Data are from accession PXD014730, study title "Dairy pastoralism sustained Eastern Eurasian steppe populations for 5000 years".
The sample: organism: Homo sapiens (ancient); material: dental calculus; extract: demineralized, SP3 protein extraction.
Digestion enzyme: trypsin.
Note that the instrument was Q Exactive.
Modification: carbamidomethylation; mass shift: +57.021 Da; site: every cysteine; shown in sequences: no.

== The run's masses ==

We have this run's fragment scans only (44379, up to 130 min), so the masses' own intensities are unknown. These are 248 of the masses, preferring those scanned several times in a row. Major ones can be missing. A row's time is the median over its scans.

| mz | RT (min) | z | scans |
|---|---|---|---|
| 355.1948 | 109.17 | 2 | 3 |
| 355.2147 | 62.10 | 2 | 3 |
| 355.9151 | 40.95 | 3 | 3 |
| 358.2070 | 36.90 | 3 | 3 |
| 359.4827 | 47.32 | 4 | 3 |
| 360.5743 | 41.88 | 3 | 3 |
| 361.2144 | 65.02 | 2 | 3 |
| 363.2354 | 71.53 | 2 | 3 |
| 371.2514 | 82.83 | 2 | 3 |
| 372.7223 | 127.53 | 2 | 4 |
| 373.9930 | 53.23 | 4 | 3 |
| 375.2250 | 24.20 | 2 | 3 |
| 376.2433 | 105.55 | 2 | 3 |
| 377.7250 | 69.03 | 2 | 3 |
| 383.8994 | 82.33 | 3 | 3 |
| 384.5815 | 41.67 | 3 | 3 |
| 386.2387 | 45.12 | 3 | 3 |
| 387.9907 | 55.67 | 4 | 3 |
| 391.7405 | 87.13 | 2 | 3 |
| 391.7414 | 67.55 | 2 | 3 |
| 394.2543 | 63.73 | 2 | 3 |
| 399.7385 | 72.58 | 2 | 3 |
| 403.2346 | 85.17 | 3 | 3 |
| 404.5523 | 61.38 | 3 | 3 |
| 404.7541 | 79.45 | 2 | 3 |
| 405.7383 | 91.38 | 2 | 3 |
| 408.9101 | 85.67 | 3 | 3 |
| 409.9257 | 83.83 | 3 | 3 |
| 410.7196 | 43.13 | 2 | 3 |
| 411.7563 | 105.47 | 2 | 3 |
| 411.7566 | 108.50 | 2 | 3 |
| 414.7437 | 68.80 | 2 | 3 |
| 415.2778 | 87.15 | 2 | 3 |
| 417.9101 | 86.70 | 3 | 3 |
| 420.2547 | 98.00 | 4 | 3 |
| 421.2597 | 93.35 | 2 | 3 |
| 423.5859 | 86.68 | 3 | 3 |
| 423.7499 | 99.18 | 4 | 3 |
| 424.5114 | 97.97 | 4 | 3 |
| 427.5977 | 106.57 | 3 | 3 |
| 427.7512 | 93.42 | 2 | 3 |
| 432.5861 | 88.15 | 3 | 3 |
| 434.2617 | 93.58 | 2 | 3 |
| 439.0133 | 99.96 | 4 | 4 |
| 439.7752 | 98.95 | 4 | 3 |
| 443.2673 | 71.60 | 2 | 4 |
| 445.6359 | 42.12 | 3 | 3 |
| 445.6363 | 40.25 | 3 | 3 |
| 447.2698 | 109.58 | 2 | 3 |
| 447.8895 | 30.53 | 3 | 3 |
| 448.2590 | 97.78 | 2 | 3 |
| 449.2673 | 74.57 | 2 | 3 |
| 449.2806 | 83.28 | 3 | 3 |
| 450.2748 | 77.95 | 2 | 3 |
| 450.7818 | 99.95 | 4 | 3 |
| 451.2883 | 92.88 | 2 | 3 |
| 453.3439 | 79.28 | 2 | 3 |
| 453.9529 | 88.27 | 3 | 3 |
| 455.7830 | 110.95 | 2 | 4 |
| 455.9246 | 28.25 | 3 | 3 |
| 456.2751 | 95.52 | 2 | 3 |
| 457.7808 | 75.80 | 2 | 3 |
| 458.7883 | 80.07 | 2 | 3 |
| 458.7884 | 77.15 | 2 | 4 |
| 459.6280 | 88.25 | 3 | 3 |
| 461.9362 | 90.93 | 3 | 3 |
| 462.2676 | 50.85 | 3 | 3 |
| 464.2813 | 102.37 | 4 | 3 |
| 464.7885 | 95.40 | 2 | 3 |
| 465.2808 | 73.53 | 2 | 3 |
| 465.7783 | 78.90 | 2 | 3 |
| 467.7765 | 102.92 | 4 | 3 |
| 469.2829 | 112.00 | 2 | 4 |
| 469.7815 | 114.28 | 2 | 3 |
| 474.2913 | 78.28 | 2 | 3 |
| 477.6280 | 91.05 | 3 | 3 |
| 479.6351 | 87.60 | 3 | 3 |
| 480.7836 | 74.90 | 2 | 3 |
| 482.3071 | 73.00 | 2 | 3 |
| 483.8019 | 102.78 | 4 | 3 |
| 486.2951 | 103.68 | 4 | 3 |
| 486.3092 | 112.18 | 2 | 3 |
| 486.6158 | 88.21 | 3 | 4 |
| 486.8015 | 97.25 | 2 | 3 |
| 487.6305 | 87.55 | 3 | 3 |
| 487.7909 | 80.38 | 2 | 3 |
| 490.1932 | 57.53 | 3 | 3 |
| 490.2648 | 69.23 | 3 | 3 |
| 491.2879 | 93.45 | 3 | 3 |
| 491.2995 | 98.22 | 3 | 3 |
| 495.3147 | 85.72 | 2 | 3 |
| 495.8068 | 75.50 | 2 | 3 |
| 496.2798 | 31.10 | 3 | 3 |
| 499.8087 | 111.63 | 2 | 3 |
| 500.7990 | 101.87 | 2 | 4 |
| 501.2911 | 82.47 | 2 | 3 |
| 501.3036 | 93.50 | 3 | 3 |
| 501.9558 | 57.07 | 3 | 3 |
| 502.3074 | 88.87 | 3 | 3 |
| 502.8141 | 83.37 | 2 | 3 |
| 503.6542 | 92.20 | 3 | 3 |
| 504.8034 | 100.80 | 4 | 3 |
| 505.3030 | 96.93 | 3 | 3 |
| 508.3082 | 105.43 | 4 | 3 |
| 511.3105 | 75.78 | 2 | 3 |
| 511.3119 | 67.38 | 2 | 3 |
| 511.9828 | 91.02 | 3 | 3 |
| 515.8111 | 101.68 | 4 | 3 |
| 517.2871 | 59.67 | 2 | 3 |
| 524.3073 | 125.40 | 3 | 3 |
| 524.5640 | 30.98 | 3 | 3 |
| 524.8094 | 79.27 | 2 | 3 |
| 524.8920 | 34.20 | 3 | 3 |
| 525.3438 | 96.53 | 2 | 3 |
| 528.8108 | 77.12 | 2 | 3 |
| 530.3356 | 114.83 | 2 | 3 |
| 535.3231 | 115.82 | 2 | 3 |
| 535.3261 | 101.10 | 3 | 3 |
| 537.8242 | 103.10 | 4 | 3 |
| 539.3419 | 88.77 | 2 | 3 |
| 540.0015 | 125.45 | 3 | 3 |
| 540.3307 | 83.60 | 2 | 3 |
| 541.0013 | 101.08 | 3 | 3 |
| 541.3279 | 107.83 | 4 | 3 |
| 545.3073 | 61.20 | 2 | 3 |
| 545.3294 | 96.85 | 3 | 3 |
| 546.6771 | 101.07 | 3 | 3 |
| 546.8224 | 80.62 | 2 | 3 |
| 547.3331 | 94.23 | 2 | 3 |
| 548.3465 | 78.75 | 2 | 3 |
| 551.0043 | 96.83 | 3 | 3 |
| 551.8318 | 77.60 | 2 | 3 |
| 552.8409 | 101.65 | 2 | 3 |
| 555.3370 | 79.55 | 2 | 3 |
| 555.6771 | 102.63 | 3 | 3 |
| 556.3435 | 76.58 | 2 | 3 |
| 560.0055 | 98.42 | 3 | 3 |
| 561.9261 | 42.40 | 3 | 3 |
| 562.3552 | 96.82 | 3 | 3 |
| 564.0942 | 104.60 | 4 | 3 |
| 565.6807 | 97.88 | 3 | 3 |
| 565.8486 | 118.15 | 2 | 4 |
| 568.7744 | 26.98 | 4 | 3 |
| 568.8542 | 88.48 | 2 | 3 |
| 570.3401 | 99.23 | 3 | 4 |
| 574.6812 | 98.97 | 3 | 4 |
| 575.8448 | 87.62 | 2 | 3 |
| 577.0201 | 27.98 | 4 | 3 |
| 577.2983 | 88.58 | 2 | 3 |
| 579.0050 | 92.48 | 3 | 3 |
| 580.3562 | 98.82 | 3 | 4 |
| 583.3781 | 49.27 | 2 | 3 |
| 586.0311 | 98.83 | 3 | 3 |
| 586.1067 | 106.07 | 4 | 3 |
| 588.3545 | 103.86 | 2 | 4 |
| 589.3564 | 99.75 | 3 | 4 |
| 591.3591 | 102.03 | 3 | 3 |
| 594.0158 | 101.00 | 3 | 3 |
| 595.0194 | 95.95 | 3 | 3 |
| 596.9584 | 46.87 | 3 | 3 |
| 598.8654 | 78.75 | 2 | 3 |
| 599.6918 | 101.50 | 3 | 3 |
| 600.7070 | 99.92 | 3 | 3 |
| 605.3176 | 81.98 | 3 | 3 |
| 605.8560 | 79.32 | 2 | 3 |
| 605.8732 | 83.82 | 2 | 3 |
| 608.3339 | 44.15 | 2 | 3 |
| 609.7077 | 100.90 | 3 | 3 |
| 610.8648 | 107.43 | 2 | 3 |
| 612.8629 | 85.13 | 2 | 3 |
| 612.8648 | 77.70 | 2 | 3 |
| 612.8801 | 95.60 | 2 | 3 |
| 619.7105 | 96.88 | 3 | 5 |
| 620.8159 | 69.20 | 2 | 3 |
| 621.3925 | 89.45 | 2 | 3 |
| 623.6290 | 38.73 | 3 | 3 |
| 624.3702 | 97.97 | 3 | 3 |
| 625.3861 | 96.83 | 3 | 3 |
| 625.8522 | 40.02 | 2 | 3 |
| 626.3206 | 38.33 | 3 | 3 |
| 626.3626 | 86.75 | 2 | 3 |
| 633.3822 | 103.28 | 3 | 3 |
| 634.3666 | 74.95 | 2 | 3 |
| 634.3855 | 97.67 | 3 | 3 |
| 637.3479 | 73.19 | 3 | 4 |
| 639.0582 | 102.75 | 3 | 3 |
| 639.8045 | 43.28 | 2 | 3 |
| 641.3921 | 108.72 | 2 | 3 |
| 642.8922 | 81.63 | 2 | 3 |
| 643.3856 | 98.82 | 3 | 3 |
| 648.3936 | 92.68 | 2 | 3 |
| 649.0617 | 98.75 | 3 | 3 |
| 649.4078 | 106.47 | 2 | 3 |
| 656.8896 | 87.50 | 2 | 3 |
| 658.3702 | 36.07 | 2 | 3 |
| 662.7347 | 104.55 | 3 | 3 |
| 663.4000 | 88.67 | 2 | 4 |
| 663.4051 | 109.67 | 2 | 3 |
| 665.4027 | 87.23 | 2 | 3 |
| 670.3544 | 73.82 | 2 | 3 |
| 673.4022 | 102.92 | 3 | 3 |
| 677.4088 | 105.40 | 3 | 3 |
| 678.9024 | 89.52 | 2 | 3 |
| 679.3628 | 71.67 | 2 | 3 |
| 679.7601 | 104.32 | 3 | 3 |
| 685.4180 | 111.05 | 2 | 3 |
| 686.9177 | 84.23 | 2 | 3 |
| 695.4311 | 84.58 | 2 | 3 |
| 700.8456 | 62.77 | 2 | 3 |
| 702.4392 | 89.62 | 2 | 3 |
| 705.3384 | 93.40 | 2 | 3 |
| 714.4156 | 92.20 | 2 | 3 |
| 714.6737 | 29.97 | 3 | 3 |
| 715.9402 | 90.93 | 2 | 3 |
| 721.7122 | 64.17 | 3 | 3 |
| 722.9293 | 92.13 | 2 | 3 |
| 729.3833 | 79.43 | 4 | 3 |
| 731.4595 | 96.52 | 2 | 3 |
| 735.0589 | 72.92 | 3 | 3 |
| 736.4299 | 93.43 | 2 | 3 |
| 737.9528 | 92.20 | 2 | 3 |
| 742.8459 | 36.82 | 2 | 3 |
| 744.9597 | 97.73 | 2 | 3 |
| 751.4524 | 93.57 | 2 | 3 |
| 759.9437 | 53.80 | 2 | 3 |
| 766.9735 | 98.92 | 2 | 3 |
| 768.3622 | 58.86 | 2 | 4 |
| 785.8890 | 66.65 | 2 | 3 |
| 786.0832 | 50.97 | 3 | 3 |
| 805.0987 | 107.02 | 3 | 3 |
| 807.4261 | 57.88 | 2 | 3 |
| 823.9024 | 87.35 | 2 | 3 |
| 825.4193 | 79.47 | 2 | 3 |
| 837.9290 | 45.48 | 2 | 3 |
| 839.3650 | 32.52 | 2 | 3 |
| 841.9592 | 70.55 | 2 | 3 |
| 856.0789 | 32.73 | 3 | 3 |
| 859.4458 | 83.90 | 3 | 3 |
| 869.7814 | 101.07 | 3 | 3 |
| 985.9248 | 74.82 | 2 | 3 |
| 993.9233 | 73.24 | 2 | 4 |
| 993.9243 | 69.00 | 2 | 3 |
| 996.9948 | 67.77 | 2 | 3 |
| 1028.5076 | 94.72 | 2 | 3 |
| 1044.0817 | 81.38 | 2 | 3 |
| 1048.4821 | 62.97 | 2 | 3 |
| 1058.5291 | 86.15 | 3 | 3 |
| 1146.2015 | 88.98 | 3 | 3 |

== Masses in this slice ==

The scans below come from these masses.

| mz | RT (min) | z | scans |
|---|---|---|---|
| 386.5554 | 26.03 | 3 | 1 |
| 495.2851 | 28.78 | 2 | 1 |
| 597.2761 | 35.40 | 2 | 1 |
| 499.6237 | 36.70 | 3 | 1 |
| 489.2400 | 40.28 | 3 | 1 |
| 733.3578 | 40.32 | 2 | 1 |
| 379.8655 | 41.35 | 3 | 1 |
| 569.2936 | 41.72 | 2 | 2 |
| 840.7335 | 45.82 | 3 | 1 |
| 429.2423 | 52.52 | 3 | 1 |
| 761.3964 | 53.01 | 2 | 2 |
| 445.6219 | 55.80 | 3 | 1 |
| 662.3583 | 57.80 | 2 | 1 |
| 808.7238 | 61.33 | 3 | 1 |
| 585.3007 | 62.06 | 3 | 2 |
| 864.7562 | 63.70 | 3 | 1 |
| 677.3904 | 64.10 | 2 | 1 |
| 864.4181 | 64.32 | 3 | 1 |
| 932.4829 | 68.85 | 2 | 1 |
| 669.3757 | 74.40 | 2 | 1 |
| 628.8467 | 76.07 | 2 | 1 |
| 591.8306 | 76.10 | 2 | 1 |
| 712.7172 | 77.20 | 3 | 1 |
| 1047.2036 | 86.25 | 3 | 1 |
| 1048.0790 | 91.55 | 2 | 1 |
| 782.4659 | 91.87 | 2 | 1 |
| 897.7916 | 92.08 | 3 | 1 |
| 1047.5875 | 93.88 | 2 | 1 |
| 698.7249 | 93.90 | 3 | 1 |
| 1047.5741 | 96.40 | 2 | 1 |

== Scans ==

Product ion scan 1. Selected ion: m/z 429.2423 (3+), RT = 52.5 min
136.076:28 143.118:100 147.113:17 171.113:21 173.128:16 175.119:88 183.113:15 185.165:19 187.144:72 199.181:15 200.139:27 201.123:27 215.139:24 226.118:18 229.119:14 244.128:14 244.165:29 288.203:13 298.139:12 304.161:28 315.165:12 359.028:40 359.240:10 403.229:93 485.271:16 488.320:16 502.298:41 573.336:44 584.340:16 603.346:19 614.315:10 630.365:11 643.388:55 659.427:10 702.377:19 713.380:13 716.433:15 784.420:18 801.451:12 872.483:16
Suggested sequence: GIDKAVEAVVER [99%]
Annotation: 143.118 -> a2+, 171.113 -> b2+, 175.119 -> y1+, 200.139 -> internal KA, 201.123 -> internal ID-CO, 229.119 -> internal ID, 244.128 -> internal DK, 304.161 -> y2+, 315.165 -> internal DKA, 403.229 -> y3+, 485.271 -> b5+, 502.298 -> y4+, 573.336 -> y5+, 584.340 -> b6+, 702.377 -> y6+, 713.380 -> b7+, 784.420 -> b8+, 801.451 -> y7+, 872.483 -> y8+

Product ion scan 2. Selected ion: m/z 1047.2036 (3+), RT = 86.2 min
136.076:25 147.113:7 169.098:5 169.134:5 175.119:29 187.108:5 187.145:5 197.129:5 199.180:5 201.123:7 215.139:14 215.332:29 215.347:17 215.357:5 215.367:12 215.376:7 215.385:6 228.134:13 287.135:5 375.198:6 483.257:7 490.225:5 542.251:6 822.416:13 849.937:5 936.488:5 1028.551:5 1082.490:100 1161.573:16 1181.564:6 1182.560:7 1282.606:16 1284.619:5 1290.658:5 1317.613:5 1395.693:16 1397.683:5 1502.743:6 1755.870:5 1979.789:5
Suggested sequence: LKADAEAYLGEPVTNAVITVPAYFNDAER picked at isotope +2 [90%]
Annotation: 136.076 -> Imm-Y, 169.098 -> internal PA, 169.134 -> internal PV-CO, 175.119 -> y1+, 187.145 -> internal IT-CO, 197.129 -> internal PV, 201.123 -> internal VT, 215.139 -> internal IT, 287.135 -> y2-NH3+, 375.198 -> y3+, 483.257 -> internal PVTNA, 490.225 -> y4+, 822.416 -> b16++, 1028.551 -> b20++, 1082.490 -> y9+, 1161.573 -> b11+, 1181.564 -> y10+, 1182.560 -> y10+ 13C, 1282.606 -> y11+, 1395.693 -> y12+

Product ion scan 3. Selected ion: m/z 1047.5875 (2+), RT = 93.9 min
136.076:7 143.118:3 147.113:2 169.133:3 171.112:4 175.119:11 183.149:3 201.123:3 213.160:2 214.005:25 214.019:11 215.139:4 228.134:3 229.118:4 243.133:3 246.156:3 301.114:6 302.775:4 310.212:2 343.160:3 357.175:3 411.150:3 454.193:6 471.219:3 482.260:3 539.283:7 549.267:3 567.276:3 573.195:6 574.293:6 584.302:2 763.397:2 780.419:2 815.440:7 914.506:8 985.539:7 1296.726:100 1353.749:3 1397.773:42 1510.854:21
Suggested sequence: GLANDLLTPTLAVQLGEAAAR [98%]
Annotation: 143.118 -> a2+, 171.112 -> b2+, 175.119 -> y1+, 201.123 -> internal DL-CO, 215.139 -> internal LT, 228.134 -> internal VQ, 229.118 -> internal DL, 246.156 -> y2+, 301.114 -> internal AND, 343.160 -> internal NDL, 454.193 -> b5-NH3+, 471.219 -> b5+, 567.276 -> b6-NH3+, 574.293 -> y6+, 584.302 -> b6+, 780.419 -> b8-H2O+, 815.440 -> y8+, 914.506 -> y9+, 985.539 -> y10+, 1296.726 -> y13+, 1397.773 -> y14+, 1510.854 -> y15+

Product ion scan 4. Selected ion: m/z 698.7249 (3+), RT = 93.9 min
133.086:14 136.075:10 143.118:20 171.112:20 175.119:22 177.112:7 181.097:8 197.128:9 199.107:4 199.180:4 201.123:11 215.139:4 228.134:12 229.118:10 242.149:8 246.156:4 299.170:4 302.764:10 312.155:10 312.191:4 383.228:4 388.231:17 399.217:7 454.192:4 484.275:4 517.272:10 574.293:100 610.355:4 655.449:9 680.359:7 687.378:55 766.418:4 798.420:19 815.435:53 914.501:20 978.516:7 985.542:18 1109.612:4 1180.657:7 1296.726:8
The same neutral mass as scan 3, in a different charge state and at about the same time. Shared peaks include that scan's b2+, y1+, y2+, y6+, y8+, y9+, y10+ and y13+.
Suggested sequence: GLANDLLTPTLAVQLGEAAAR [99%]
Annotation: 143.118 -> a2+, 171.112 -> b2+, 175.119 -> y1+, 181.097 -> internal TP-H2O, 197.128 -> internal LT-H2O, 199.107 -> internal TP, 201.123 -> internal DL-CO, 215.139 -> internal LT, 228.134 -> internal VQ, 229.118 -> internal DL, 242.149 -> b3+, 246.156 -> y2+, 299.170 -> internal LAN, 312.191 -> internal LTP, 383.228 -> internal PTLA, 388.231 -> y4+, 399.217 -> y8-H2O++, 454.192 -> b5-NH3+, 517.272 -> y5+, 574.293 -> y6+, 610.355 -> internal PTLAVQ, 680.359 -> b7-NH3+, 687.378 -> y7+, 815.435 -> y8+, 914.501 -> y9+, 978.516 -> b10-H2O+, 985.542 -> y10+, 1109.612 -> b11+, 1180.657 -> b12+, 1296.726 -> y13+

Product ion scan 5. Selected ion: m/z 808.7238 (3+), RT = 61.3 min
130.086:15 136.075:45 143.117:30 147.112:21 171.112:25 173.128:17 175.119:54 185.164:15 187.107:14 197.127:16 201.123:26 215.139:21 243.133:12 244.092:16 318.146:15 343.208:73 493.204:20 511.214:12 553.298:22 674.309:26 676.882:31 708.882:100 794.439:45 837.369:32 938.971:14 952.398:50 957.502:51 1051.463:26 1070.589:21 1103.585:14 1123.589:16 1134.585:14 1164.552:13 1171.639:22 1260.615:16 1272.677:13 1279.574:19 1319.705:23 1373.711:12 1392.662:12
Suggested sequence: AVM[Oxidation]TELGGEKIDIVDYSEDPAR [99%]
Annotation: 136.075 -> Imm-Y, 143.117 -> a2+, 171.112 -> b2+, 175.119 -> y1+, 215.139 -> internal EL-CO, 243.133 -> internal EL, 244.092 -> internal GGE, 318.146 -> b3+, 343.208 -> y3+, 674.309 -> y6+, 837.369 -> y7+, 938.971 -> y17++, 952.398 -> y8+, 1051.463 -> y9+, 1164.552 -> y10+, 1260.615 -> b12+, 1279.574 -> y11+, 1392.662 -> y12+

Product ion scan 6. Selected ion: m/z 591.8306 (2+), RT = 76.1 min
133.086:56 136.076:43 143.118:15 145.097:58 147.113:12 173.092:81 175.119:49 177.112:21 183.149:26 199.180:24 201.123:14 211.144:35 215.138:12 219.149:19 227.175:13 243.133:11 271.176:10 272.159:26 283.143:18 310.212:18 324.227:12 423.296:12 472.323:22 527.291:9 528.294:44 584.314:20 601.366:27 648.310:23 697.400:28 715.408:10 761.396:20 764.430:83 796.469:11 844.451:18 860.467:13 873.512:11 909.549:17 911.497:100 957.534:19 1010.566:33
Suggested sequence: TAVFYEALLR [99%]
Annotation: 136.076 -> Imm-Y, 145.097 -> a2+, 173.092 -> b2+, 175.119 -> y1+, 199.180 -> internal LL-CO, 227.175 -> internal LL, 271.176 -> y2-NH3+, 272.159 -> b3+, 472.323 -> y4+, 601.366 -> y5+, 764.430 -> y6+, 911.497 -> y7+, 1010.566 -> y8+

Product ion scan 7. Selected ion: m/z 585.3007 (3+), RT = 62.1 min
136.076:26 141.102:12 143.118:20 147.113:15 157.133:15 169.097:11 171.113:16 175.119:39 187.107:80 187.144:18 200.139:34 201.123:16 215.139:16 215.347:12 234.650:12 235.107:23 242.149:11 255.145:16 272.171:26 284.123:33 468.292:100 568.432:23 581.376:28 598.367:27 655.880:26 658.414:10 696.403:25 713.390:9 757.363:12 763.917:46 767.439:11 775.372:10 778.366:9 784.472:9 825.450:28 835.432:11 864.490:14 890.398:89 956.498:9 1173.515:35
Suggested sequence: ADRPTSFDPADIPVPR [99%]
Annotation: 141.102 -> internal PA-CO, 169.097 -> internal PA, 175.119 -> y1+, 234.650 -> y4++, 235.107 -> internal SF, 255.145 -> y2-NH3+, 272.171 -> y2+, 284.123 -> internal DPA, 468.292 -> y4+, 581.376 -> y5+, 696.403 -> y6+, 757.363 -> b7-H2O+, 767.439 -> y7+, 775.372 -> b7+, 864.490 -> y8+, 890.398 -> b8+, 1173.515 -> b11+

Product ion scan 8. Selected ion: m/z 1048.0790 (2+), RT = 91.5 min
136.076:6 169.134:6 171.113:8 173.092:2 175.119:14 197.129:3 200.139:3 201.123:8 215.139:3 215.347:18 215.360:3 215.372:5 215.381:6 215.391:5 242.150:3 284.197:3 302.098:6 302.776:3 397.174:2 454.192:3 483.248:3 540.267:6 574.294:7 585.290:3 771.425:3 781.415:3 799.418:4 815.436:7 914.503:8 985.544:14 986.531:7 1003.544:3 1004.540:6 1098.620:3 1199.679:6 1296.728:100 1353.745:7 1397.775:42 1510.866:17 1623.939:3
Relative to scan 3, this peptide measures about 0.98 Da heavier. Shared peaks include scan 3's y1+, y6+, y8+, y9+, y10+, y13+, y14+ and y15+. Moved by the same mass: scan 3's b6+ to 585.290.
Suggested sequence: GLAN[Deamidated]DLLTPTLAVQLGEAAAR [98%]
Annotation: 171.113 -> b2+, 175.119 -> y1+, 197.129 -> internal LT-H2O, 215.139 -> internal LT, 242.150 -> b3+, 284.197 -> internal LAV, 302.098 -> internal AN[Deamidated]D, 454.192 -> b5-H2O+, 574.294 -> y6+, 585.290 -> b6+, 771.425 -> a8+, 781.415 -> b8-H2O+, 799.418 -> b8+, 815.436 -> y8+, 914.503 -> y9+, 985.544 -> y10+, 1098.620 -> y11+, 1199.679 -> y12+, 1296.728 -> y13+, 1397.775 -> y14+, 1510.866 -> y15+, 1623.939 -> y16+

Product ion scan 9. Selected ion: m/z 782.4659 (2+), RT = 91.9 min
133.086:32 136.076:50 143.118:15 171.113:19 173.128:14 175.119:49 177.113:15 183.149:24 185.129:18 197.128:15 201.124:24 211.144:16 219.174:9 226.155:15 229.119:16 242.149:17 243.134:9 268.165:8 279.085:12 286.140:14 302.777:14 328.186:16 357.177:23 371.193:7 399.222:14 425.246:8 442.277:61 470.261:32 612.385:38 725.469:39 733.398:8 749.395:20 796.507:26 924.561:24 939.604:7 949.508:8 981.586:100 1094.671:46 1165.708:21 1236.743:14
Suggested sequence: LDVAALGQALGIPAVR [99%]
Annotation: 143.118 -> internal VA-CO, 171.113 -> internal VA, 175.119 -> y1+, 183.149 -> internal IP-CO, 185.129 -> internal AL, 201.124 -> a2+, 211.144 -> internal IP, 229.119 -> b2+, 242.149 -> internal VAA, 268.165 -> internal GIP, 286.140 -> internal DVA, 328.186 -> b3+, 357.177 -> internal DVAA, 399.222 -> b4+, 442.277 -> y4+, 470.261 -> b5+, 612.385 -> y6+, 725.469 -> y7+, 796.507 -> y8+, 924.561 -> y9+, 981.586 -> y10+, 1094.671 -> y11+, 1165.708 -> y12+, 1236.743 -> y13+

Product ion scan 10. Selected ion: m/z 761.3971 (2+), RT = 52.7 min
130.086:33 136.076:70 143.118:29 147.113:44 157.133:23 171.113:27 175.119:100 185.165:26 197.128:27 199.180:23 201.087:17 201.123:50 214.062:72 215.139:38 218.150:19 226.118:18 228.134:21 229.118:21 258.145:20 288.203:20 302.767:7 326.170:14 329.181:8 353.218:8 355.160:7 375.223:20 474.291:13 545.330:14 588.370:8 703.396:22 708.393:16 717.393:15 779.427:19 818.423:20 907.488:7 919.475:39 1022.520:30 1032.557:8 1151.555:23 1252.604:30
Suggested sequence: VGLTEDQAYAVVEK [99%]
Annotation: 130.086 -> y1-NH3+, 136.076 -> Imm-Y, 147.113 -> y1+, 258.145 -> y2-H2O+, 353.218 -> b4-H2O+, 375.223 -> y3+, 474.291 -> y4+, 545.330 -> y5+, 708.393 -> y6+, 779.427 -> y7+, 907.488 -> y8+, 1022.520 -> y9+, 1151.555 -> y10+, 1252.604 -> y11+

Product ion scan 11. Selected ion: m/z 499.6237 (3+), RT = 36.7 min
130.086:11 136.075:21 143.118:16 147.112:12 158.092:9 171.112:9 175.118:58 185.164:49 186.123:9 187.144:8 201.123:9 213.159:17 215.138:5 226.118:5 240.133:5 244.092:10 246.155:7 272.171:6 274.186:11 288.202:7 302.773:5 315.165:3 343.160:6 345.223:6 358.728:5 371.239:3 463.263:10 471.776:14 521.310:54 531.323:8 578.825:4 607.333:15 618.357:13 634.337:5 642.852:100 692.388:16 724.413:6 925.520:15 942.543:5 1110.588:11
Suggested sequence: IVAGDVPESLRGKR [99%]
Annotation: 143.118 -> internal VA-CO, 158.092 -> y1-NH3+, 171.112 -> internal VA, 175.118 -> y1+, 185.164 -> a2+, 186.123 -> internal GK, 201.123 -> internal SL, 213.159 -> b2+, 244.092 -> internal AGD, 343.160 -> internal VAGD, 358.728 -> y6++, 463.263 -> y8-NH3++, 471.776 -> y8++, 521.310 -> y9++, 578.825 -> y10++, 607.333 -> y11++, 634.337 -> y12-NH3++, 642.852 -> y12++, 692.388 -> y13++, 925.520 -> y8-NH3+, 942.543 -> y8+

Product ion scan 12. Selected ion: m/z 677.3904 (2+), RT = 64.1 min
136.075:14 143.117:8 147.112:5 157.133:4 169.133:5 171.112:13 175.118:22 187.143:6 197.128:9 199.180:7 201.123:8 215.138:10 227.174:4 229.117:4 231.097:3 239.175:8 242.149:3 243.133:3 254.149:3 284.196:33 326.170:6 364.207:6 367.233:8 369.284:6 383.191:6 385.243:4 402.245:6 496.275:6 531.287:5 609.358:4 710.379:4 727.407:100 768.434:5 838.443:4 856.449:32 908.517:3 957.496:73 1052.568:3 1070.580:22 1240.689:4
Suggested sequence: LGLLTEPVEQVR [99%]
Annotation: 143.117 -> a2+, 169.133 -> internal PV-CO, 171.112 -> b2+, 175.118 -> y1+, 187.143 -> internal LT-CO, 197.128 -> internal PV, 199.180 -> internal LL-CO, 201.123 -> internal VE-CO, 215.138 -> internal LT, 227.174 -> internal LL, 229.117 -> internal VE, 231.097 -> internal TE, 284.196 -> b3+, 326.170 -> internal EPV, 364.207 -> y6++, 385.243 -> internal GLLT, 402.245 -> y3+, 531.287 -> y4+, 609.358 -> b6-H2O+, 710.379 -> y6-NH3+, 727.407 -> y6+, 838.443 -> y7-H2O+, 856.449 -> y7+, 957.496 -> y8+, 1052.568 -> y9-H2O+, 1070.580 -> y9+, 1240.689 -> y11+

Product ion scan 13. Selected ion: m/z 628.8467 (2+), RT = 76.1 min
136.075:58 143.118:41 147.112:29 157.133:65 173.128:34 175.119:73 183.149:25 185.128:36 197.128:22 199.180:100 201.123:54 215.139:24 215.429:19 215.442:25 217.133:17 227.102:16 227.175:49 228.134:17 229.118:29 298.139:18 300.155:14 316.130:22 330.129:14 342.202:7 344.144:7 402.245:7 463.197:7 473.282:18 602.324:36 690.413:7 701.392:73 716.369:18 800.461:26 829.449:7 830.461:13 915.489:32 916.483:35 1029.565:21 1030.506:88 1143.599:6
Suggested sequence: LLDDVVEALGGR [99%]
Annotation: 157.133 -> internal AL-CO, 175.119 -> y1+, 185.128 -> internal AL, 199.180 -> a2+, 201.123 -> internal LD-CO, 227.175 -> b2+, 228.134 -> internal LGG, 229.118 -> internal LD, 300.155 -> internal VEA, 330.129 -> internal DDV, 342.202 -> b3+, 344.144 -> internal LDD, 402.245 -> y4+, 473.282 -> y5+, 602.324 -> y6+, 701.392 -> y7+, 800.461 -> y8+, 915.489 -> y9+, 1030.506 -> y10+, 1143.599 -> y11+

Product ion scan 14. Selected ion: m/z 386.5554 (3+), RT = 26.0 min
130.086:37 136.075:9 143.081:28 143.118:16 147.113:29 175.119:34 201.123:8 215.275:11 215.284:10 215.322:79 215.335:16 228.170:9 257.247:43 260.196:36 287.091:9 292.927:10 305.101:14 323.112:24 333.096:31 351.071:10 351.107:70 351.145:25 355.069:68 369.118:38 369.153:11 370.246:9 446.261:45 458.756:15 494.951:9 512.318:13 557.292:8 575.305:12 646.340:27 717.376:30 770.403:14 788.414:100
Suggested sequence: AAVKAAAEGELK [99%]
Annotation: 130.086 -> y1-NH3+, 143.081 -> b2+, 147.113 -> y1+, 228.170 -> internal VK, 260.196 -> y2+, 370.246 -> b4+, 446.261 -> y4+, 458.756 -> y9++, 512.318 -> b6+, 557.292 -> y5-H2O+, 575.305 -> y5+, 646.340 -> y6+, 717.376 -> y7+, 770.403 -> y8-H2O+, 788.414 -> y8+

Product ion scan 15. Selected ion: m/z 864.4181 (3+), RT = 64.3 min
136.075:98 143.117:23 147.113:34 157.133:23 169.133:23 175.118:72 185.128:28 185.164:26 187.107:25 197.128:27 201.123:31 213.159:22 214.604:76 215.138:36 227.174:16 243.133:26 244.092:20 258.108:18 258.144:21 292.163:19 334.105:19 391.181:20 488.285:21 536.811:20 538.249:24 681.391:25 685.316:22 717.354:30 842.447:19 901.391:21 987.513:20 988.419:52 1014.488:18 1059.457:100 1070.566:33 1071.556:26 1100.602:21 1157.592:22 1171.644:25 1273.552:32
Suggested sequence: AGYKPGKDVALAM[Oxidation]DVASSEFFDEK [99%]
Annotation: 136.075 -> Imm-Y, 147.113 -> y1+, 157.133 -> internal AL-CO, 185.128 -> internal AL, 258.144 -> y2-H2O+, 292.163 -> internal YK, 334.105 -> internal AM[Oxidation]D, 391.181 -> y3+, 538.249 -> y4+, 685.316 -> y5+, 717.354 -> b14++, 901.391 -> y7+, 987.513 -> b10+, 988.419 -> y8+, 1059.457 -> y9+, 1100.602 -> b11+, 1171.644 -> b12+, 1273.552 -> y11+

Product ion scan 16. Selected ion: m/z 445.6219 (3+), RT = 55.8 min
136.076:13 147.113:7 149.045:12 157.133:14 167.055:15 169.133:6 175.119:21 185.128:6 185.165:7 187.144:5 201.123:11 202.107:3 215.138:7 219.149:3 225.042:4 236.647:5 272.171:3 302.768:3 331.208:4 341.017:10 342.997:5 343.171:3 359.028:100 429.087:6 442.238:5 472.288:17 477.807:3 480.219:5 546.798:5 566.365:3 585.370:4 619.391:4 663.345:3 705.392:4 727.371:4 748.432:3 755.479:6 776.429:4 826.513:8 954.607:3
Suggested sequence: IAPVKAAVLPLSR [99%]
Annotation: 157.133 -> a2+, 175.119 -> y1+, 185.128 -> b2+, 236.647 -> y4++, 472.288 -> y4+, 477.807 -> y9++, 566.365 -> internal PVKAAV, 585.370 -> y5+, 755.479 -> y7+, 826.513 -> y8+, 954.607 -> y9+

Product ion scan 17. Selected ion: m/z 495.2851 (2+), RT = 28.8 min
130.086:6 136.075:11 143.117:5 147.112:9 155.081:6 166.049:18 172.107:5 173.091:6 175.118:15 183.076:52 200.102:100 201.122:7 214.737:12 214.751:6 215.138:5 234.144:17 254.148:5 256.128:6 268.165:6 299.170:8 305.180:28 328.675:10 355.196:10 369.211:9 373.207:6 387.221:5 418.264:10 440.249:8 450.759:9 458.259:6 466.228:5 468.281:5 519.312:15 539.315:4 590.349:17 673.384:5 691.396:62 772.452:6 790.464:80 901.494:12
Suggested sequence: AQVTATIASK [99%]
Annotation: 130.086 -> y1-NH3+, 147.112 -> y1+, 155.081 -> internal TA-H2O, 172.107 -> a2+, 173.091 -> internal TA, 183.076 -> b2-NH3+, 200.102 -> b2+, 201.122 -> internal VT, 215.138 -> internal TI, 234.144 -> y2+, 299.170 -> b3+, 305.180 -> y3+, 373.207 -> internal VTAT, 387.221 -> y8-NH3++, 418.264 -> y4+, 450.759 -> y9-H2O++, 519.312 -> y5+, 590.349 -> y6+, 673.384 -> y7-H2O+, 691.396 -> y7+, 772.452 -> y8-H2O+, 790.464 -> y8+, 901.494 -> y9-NH3+

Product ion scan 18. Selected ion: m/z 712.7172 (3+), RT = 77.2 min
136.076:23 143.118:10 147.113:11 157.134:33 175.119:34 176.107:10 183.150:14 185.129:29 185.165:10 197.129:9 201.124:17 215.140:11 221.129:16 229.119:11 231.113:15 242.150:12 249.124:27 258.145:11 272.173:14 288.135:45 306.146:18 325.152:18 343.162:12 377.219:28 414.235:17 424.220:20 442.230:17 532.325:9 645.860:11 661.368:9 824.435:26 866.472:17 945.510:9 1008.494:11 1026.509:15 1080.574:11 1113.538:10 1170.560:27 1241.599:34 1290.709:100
Suggested sequence: FTGVPGSTVPLSETIEAFKR [90%]
Annotation: 175.119 -> y1+, 221.129 -> a2+, 231.113 -> b2-H2O+, 249.124 -> b2+, 258.145 -> internal TGV, 288.135 -> b3-H2O+, 306.146 -> b3+, 343.162 -> internal PGST, 442.230 -> internal PGSTV, 645.860 -> y11++, 866.472 -> y16++, 1080.574 -> y9+, 1290.709 -> y11+

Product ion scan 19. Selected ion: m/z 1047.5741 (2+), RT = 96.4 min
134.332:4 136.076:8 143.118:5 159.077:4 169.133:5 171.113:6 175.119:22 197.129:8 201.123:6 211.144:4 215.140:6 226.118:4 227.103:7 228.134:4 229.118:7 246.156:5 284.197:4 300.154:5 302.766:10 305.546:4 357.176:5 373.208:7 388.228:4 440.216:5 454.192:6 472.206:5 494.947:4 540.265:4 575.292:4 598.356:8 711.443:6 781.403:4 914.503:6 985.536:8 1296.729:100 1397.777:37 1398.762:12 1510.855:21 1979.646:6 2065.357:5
Same neutral mass as scan 4, at another charge, but 2 min later. Recurring here: that scan's b2+, y1+, y2+, y4+, y9+, y10+ and y13+.
Suggested sequence: GLANDLLTPTLAVQLGEAAAR [90%]
Annotation: 143.118 -> a2+, 171.113 -> b2+, 175.119 -> y1+, 197.129 -> internal LT-H2O, 201.123 -> internal DL-CO, 215.140 -> internal LT, 228.134 -> internal VQ, 229.118 -> internal DL, 246.156 -> y2+, 284.197 -> internal LAV, 300.154 -> internal TPT, 388.228 -> y4+, 454.192 -> b5-NH3+, 781.403 -> b8-NH3+, 914.503 -> y9+, 985.536 -> y10+, 1296.729 -> y13+, 1397.777 -> y14+, 1510.855 -> y15+

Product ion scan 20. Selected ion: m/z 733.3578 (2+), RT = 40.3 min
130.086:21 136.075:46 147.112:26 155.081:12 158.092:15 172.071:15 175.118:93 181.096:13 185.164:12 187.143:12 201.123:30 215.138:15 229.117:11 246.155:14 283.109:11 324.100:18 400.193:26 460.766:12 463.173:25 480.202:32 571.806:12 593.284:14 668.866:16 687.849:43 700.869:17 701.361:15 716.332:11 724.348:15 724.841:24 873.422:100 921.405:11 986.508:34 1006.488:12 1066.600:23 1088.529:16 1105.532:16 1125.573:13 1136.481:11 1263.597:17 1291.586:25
Suggested sequence: YCRIPACIAGER [99%]
Annotation: 136.075 -> Imm-Y, 158.092 -> y1-NH3+, 175.118 -> y1+, 324.100 -> b2+, 463.173 -> b3-NH3+, 480.202 -> b3+, 571.806 -> y10++, 593.284 -> b4+, 724.348 -> precursor-H2O++, 724.841 -> precursor-NH3++, 873.422 -> y8+, 921.405 -> b7+, 986.508 -> y9+, 1105.532 -> b9+, 1125.573 -> y10-NH3+, 1263.597 -> a11+, 1291.586 -> b11+

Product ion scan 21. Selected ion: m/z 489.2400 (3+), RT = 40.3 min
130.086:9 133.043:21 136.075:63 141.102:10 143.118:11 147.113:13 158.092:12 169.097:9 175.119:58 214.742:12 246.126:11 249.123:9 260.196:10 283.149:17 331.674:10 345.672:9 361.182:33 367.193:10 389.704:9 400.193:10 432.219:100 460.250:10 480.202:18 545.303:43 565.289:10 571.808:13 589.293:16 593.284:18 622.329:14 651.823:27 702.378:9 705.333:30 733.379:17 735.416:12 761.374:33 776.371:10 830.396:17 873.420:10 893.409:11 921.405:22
The same neutral mass as scan 20, at another charge and at about the same time. Shared peaks include scan 20's b3+, b4+, b7+, y1+, y8+ and y10++.
Suggested sequence: YCRIPACIAGER [99%]
Annotation: 133.043 -> Imm-C(cam), 136.075 -> Imm-Y, 141.102 -> internal PA-CO, 158.092 -> y1-NH3+, 169.097 -> internal PA, 175.119 -> y1+, 345.672 -> b5++, 361.182 -> y3+, 432.219 -> y4+, 480.202 -> b3+, 545.303 -> y5+, 565.289 -> a4+, 571.808 -> y10++, 593.284 -> b4+, 651.823 -> y11++, 705.333 -> y6+, 733.379 -> a6+, 761.374 -> b6+, 776.371 -> y7+, 873.420 -> y8+, 893.409 -> a7+, 921.405 -> b7+

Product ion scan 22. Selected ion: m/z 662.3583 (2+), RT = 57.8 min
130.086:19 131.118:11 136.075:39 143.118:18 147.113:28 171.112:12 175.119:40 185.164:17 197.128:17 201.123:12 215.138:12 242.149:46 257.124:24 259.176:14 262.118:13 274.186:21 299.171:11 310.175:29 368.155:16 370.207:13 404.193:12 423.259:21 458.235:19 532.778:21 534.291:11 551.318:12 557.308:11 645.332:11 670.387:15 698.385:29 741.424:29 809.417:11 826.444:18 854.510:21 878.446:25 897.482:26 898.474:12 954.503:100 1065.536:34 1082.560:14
Suggested sequence: AGLQGAQFQLYK [99%]
Annotation: 130.086 -> y1-NH3+, 136.075 -> Imm-Y, 143.118 -> internal GL-CO, 147.113 -> y1+, 171.112 -> internal GL, 242.149 -> b3+, 257.124 -> internal QGA, 299.171 -> internal GLQ, 310.175 -> y2+, 370.207 -> b4+, 404.193 -> internal QFQ, 423.259 -> y3+, 534.291 -> y4-NH3+, 551.318 -> y4+, 698.385 -> y5+, 809.417 -> y6-NH3+, 826.444 -> y6+, 897.482 -> y7+, 954.503 -> y8+, 1065.536 -> y9-NH3+, 1082.560 -> y9+

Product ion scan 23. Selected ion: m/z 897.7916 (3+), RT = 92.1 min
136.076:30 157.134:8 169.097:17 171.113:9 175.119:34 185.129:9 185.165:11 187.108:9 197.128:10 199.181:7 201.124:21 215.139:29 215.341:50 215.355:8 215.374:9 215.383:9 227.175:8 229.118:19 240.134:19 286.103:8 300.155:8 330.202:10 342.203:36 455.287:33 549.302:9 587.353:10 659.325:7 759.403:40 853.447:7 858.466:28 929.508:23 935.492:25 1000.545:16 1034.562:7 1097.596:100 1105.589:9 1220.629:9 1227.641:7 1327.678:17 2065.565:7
Suggested sequence: EIDSTLSSISESLTEPAAVGDLEGLR picked at isotope +2 [90%]
Annotation: 169.097 -> internal PA, 171.113 -> internal AV, 175.119 -> y1+, 201.124 -> internal LS, 215.139 -> a2+, 229.118 -> internal ID, 240.134 -> internal PAA, 300.155 -> internal LEG, 549.302 -> y11++, 587.353 -> y5+, 659.325 -> b6+, 759.403 -> y7+, 858.466 -> y8+, 929.508 -> y9+, 1000.545 -> y10+, 1097.596 -> y11+, 1327.678 -> y13+

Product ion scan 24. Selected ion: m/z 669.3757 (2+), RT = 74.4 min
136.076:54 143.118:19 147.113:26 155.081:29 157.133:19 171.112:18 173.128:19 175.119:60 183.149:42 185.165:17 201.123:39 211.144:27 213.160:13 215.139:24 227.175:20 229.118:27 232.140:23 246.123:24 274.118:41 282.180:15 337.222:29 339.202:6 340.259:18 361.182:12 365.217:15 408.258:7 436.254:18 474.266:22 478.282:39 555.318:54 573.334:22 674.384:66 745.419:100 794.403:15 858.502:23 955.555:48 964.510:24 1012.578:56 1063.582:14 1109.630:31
Suggested sequence: IDPGPIATVLEGR [99%]
Annotation: 155.081 -> internal PG, 175.119 -> y1+, 183.149 -> internal PI-CO, 185.165 -> internal VL-CO, 201.123 -> a2+, 211.144 -> internal PI, 213.160 -> internal VL, 229.118 -> b2+, 232.140 -> y2+, 282.180 -> internal PIA, 339.202 -> internal GPIA, 361.182 -> y3+, 365.217 -> internal PGPI, 436.254 -> internal PGPIA, 474.266 -> y4+, 478.282 -> y9++, 555.318 -> y11++, 573.334 -> y5+, 674.384 -> y6+, 745.419 -> y7+, 858.502 -> y8+, 955.555 -> y9+, 1012.578 -> y10+, 1109.630 -> y11+

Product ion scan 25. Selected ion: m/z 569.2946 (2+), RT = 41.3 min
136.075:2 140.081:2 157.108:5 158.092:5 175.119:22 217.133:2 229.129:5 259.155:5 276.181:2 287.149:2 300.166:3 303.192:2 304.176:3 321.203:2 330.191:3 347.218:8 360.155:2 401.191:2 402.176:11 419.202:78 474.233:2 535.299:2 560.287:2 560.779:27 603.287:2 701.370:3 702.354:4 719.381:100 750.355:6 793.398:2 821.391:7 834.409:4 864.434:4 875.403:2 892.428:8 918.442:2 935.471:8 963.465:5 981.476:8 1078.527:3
Suggested sequence: RFDPSFAAAR [99%]
Annotation: 157.108 -> y1-H2O+, 158.092 -> y1-NH3+, 175.119 -> y1+, 229.129 -> y2-NH3+, 276.181 -> a2+, 287.149 -> b2-NH3+, 300.166 -> y3-NH3+, 304.176 -> b2+, 360.155 -> internal FDP, 401.191 -> b3-H2O+, 402.176 -> b3-NH3+, 419.202 -> b3+, 474.233 -> internal PSFAA, 535.299 -> y5+, 560.287 -> precursor-H2O++, 560.779 -> precursor-NH3++, 603.287 -> b5+, 701.370 -> y7-H2O+, 702.354 -> y7-NH3+, 719.381 -> y7+, 750.355 -> b6+, 793.398 -> a7+, 821.391 -> b7+, 834.409 -> y8+, 864.434 -> a8+, 875.403 -> b8-NH3+, 892.428 -> b8+, 935.471 -> a9+, 963.465 -> b9+, 981.476 -> y9+

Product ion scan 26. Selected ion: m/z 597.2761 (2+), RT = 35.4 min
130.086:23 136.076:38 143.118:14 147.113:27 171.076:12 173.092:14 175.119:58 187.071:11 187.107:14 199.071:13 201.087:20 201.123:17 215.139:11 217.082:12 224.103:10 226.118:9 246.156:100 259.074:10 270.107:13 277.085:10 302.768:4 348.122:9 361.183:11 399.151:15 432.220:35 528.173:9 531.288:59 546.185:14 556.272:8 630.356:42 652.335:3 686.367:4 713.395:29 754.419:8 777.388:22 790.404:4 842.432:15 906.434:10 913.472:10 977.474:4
Suggested sequence: ESAEM[Oxidation]VVADAR [99%]
Annotation: 173.092 -> internal AE-CO, 175.119 -> y1+, 187.071 -> internal AD, 199.071 -> b2-H2O+, 201.087 -> internal AE, 217.082 -> b2+, 246.156 -> y2+, 259.074 -> internal EM[Oxidation]-H2O, 270.107 -> b3-H2O+, 277.085 -> internal EM[Oxidation], 348.122 -> internal AEM[Oxidation], 361.183 -> y3+, 399.151 -> b4-H2O+, 432.220 -> y4+, 531.288 -> y5+, 546.185 -> b5-H2O+, 630.356 -> y6+, 713.395 -> y7-CH4SO+, 777.388 -> y7+, 842.432 -> y8-CH4SO+, 906.434 -> y8+, 913.472 -> y9-CH4SO+, 977.474 -> y9+

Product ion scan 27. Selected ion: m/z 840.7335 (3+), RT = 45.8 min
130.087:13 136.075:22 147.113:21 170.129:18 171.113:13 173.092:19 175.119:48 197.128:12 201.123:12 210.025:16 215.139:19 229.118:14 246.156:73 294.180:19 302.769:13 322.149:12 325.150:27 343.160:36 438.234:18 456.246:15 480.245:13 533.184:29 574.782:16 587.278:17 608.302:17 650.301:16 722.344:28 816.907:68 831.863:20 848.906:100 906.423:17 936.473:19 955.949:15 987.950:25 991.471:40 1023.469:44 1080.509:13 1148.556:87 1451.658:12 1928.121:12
Suggested sequence: ATSTIAYDPNARPQLM[Oxidation]GEPEDAR picked at isotope +1 [80%]
Annotation: 136.075 -> Imm-Y, 173.092 -> b2+, 175.119 -> y1+, 246.156 -> y2+, 343.160 -> b4-H2O+, 456.246 -> b5-H2O+, 587.278 -> y5+, 816.907 -> y15-CH4SO++, 848.906 -> y15++, 906.423 -> y16++, 955.949 -> y17-CH4SO++, 987.950 -> y17++, 991.471 -> y18-CH4SO++, 1023.469 -> y18++

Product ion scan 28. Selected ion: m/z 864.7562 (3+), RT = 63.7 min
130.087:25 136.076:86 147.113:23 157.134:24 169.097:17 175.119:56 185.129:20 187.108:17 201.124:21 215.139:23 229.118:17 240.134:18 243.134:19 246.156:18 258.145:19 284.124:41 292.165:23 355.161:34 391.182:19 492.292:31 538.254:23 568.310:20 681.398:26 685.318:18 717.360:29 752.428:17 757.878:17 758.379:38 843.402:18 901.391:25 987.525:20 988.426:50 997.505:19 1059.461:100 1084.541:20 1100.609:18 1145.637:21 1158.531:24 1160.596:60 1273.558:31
Suggested sequence: AGYKPGKDVALAM[Oxidation]DVASSEFFDEK picked at isotope +1 [90%]
Annotation: 130.087 -> y1-NH3+, 136.076 -> Imm-Y, 147.113 -> y1+, 157.134 -> internal AL-CO, 185.129 -> internal AL, 258.145 -> y2-H2O+, 292.165 -> internal YK, 391.182 -> y3+, 538.254 -> y4+, 568.310 -> internal PGKDVA, 685.318 -> y5+, 717.360 -> b14++, 758.379 -> b15-NH3++, 901.391 -> y7+, 987.525 -> b10+, 988.426 -> y8+, 1059.461 -> y9+, 1100.609 -> b11+, 1158.531 -> y10+, 1273.558 -> y11+

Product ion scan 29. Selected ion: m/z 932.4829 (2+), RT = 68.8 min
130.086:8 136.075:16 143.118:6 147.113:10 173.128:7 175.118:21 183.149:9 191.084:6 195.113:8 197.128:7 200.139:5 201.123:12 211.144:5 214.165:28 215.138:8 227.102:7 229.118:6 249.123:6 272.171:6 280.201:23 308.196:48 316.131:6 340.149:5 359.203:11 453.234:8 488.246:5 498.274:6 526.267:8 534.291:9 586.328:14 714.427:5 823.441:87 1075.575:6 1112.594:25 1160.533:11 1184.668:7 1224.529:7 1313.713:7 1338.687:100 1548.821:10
Suggested sequence: M[Oxidation]APPIPEPEIATLEPSR [90%]
Annotation: 175.118 -> y1+, 183.149 -> internal PI-CO, 191.084 -> a2+, 195.113 -> internal PP, 197.128 -> internal TL-H2O, 211.144 -> internal PI, 215.138 -> internal TL, 227.102 -> internal PE, 308.196 -> internal PPI, 316.131 -> b3+, 359.203 -> y3+, 488.246 -> y4+, 498.274 -> a5+, 526.267 -> b5+, 534.291 -> internal PPIPE, 823.441 -> y15++, 1112.594 -> y10+, 1338.687 -> y12+, 1548.821 -> y14+

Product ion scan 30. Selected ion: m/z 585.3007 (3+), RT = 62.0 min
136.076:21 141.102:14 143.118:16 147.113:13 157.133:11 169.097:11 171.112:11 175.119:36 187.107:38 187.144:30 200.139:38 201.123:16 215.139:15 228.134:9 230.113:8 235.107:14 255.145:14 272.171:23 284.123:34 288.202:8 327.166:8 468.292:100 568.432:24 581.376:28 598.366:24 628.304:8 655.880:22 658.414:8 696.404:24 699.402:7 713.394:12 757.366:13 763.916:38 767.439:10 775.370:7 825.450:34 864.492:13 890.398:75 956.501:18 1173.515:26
The same precursor as scan 7 and at about the same time. Shared peaks include scan 7's b11+, y1+, y2+, y4+, y5+, y6+, y7+ and y8+.
Suggested sequence: ADRPTSFDPADIPVPR [99%]
Annotation: 141.102 -> internal PA-CO, 169.097 -> internal PA, 175.119 -> y1+, 235.107 -> internal SF, 255.145 -> y2-NH3+, 272.171 -> y2+, 284.123 -> internal DPA, 468.292 -> y4+, 581.376 -> y5+, 628.304 -> b6+, 696.404 -> y6+, 757.366 -> b7-H2O+, 767.439 -> y7+, 775.370 -> b7+, 864.492 -> y8+, 890.398 -> b8+, 1173.515 -> b11+

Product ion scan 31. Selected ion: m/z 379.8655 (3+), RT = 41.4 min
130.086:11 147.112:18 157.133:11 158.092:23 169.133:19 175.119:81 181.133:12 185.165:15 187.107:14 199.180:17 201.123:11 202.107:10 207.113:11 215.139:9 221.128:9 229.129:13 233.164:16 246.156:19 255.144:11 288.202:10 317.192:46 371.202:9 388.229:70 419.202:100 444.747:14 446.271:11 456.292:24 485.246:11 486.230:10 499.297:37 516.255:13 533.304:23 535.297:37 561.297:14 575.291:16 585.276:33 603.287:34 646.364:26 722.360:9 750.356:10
Same neutral mass as scan 25, at another charge and at about the same time. The peaks in common include scan 25's b3+, b5+, b6+, y1+ and y5+.
Suggested sequence: RFDPSFAAAR [99%]
Annotation: 158.092 -> y1-NH3+, 175.119 -> y1+, 229.129 -> y2-NH3+, 246.156 -> y2+, 317.192 -> y3+, 371.202 -> y4-NH3+, 388.229 -> y4+, 419.202 -> b3+, 516.255 -> b4+, 535.297 -> y5+, 575.291 -> a5+, 585.276 -> b5-H2O+, 603.287 -> b5+, 722.360 -> a6+, 750.356 -> b6+

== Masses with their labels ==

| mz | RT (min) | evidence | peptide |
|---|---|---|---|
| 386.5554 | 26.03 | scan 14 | AAVKAAAEGELK |
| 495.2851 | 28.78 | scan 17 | AQVTATIASK |
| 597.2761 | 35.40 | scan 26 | ESAEM[Oxidation]VVADAR |
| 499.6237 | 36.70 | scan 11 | IVAGDVPESLRGKR |
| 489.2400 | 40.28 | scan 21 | YCRIPACIAGER |
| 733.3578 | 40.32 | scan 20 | YCRIPACIAGER |
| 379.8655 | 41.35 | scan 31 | RFDPSFAAAR |
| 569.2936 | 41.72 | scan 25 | RFDPSFAAAR |
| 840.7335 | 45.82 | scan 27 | ATSTIAYDPNARPQLM[Oxidation]GEPEDAR picked at isotope +1 (uncertain) |
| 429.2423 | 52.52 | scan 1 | GIDKAVEAVVER |
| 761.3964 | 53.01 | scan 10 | VGLTEDQAYAVVEK |
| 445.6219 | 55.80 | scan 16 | IAPVKAAVLPLSR |
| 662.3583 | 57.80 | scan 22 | AGLQGAQFQLYK |
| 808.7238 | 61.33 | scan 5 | AVM[Oxidation]TELGGEKIDIVDYSEDPAR |
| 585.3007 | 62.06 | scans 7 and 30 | ADRPTSFDPADIPVPR |
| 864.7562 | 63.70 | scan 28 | AGYKPGKDVALAM[Oxidation]DVASSEFFDEK picked at isotope +1 |
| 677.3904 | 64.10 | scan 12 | LGLLTEPVEQVR |
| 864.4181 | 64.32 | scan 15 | AGYKPGKDVALAM[Oxidation]DVASSEFFDEK |
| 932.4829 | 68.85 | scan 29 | M[Oxidation]APPIPEPEIATLEPSR |
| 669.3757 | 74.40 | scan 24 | IDPGPIATVLEGR |
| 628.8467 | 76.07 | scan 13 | LLDDVVEALGGR |
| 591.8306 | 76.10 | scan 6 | TAVFYEALLR |
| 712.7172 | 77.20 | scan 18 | FTGVPGSTVPLSETIEAFKR |
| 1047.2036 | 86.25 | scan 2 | LKADAEAYLGEPVTNAVITVPAYFNDAER picked at isotope +2 |
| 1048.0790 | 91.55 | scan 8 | GLAN[Deamidated]DLLTPTLAVQLGEAAAR |
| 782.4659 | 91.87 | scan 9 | LDVAALGQALGIPAVR |
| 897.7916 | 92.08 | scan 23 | EIDSTLSSISESLTEPAAVGDLEGLR picked at isotope +2 |
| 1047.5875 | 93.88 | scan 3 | GLANDLLTPTLAVQLGEAAAR |
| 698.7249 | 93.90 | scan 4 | GLANDLLTPTLAVQLGEAAAR |
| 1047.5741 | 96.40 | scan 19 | GLANDLLTPTLAVQLGEAAAR |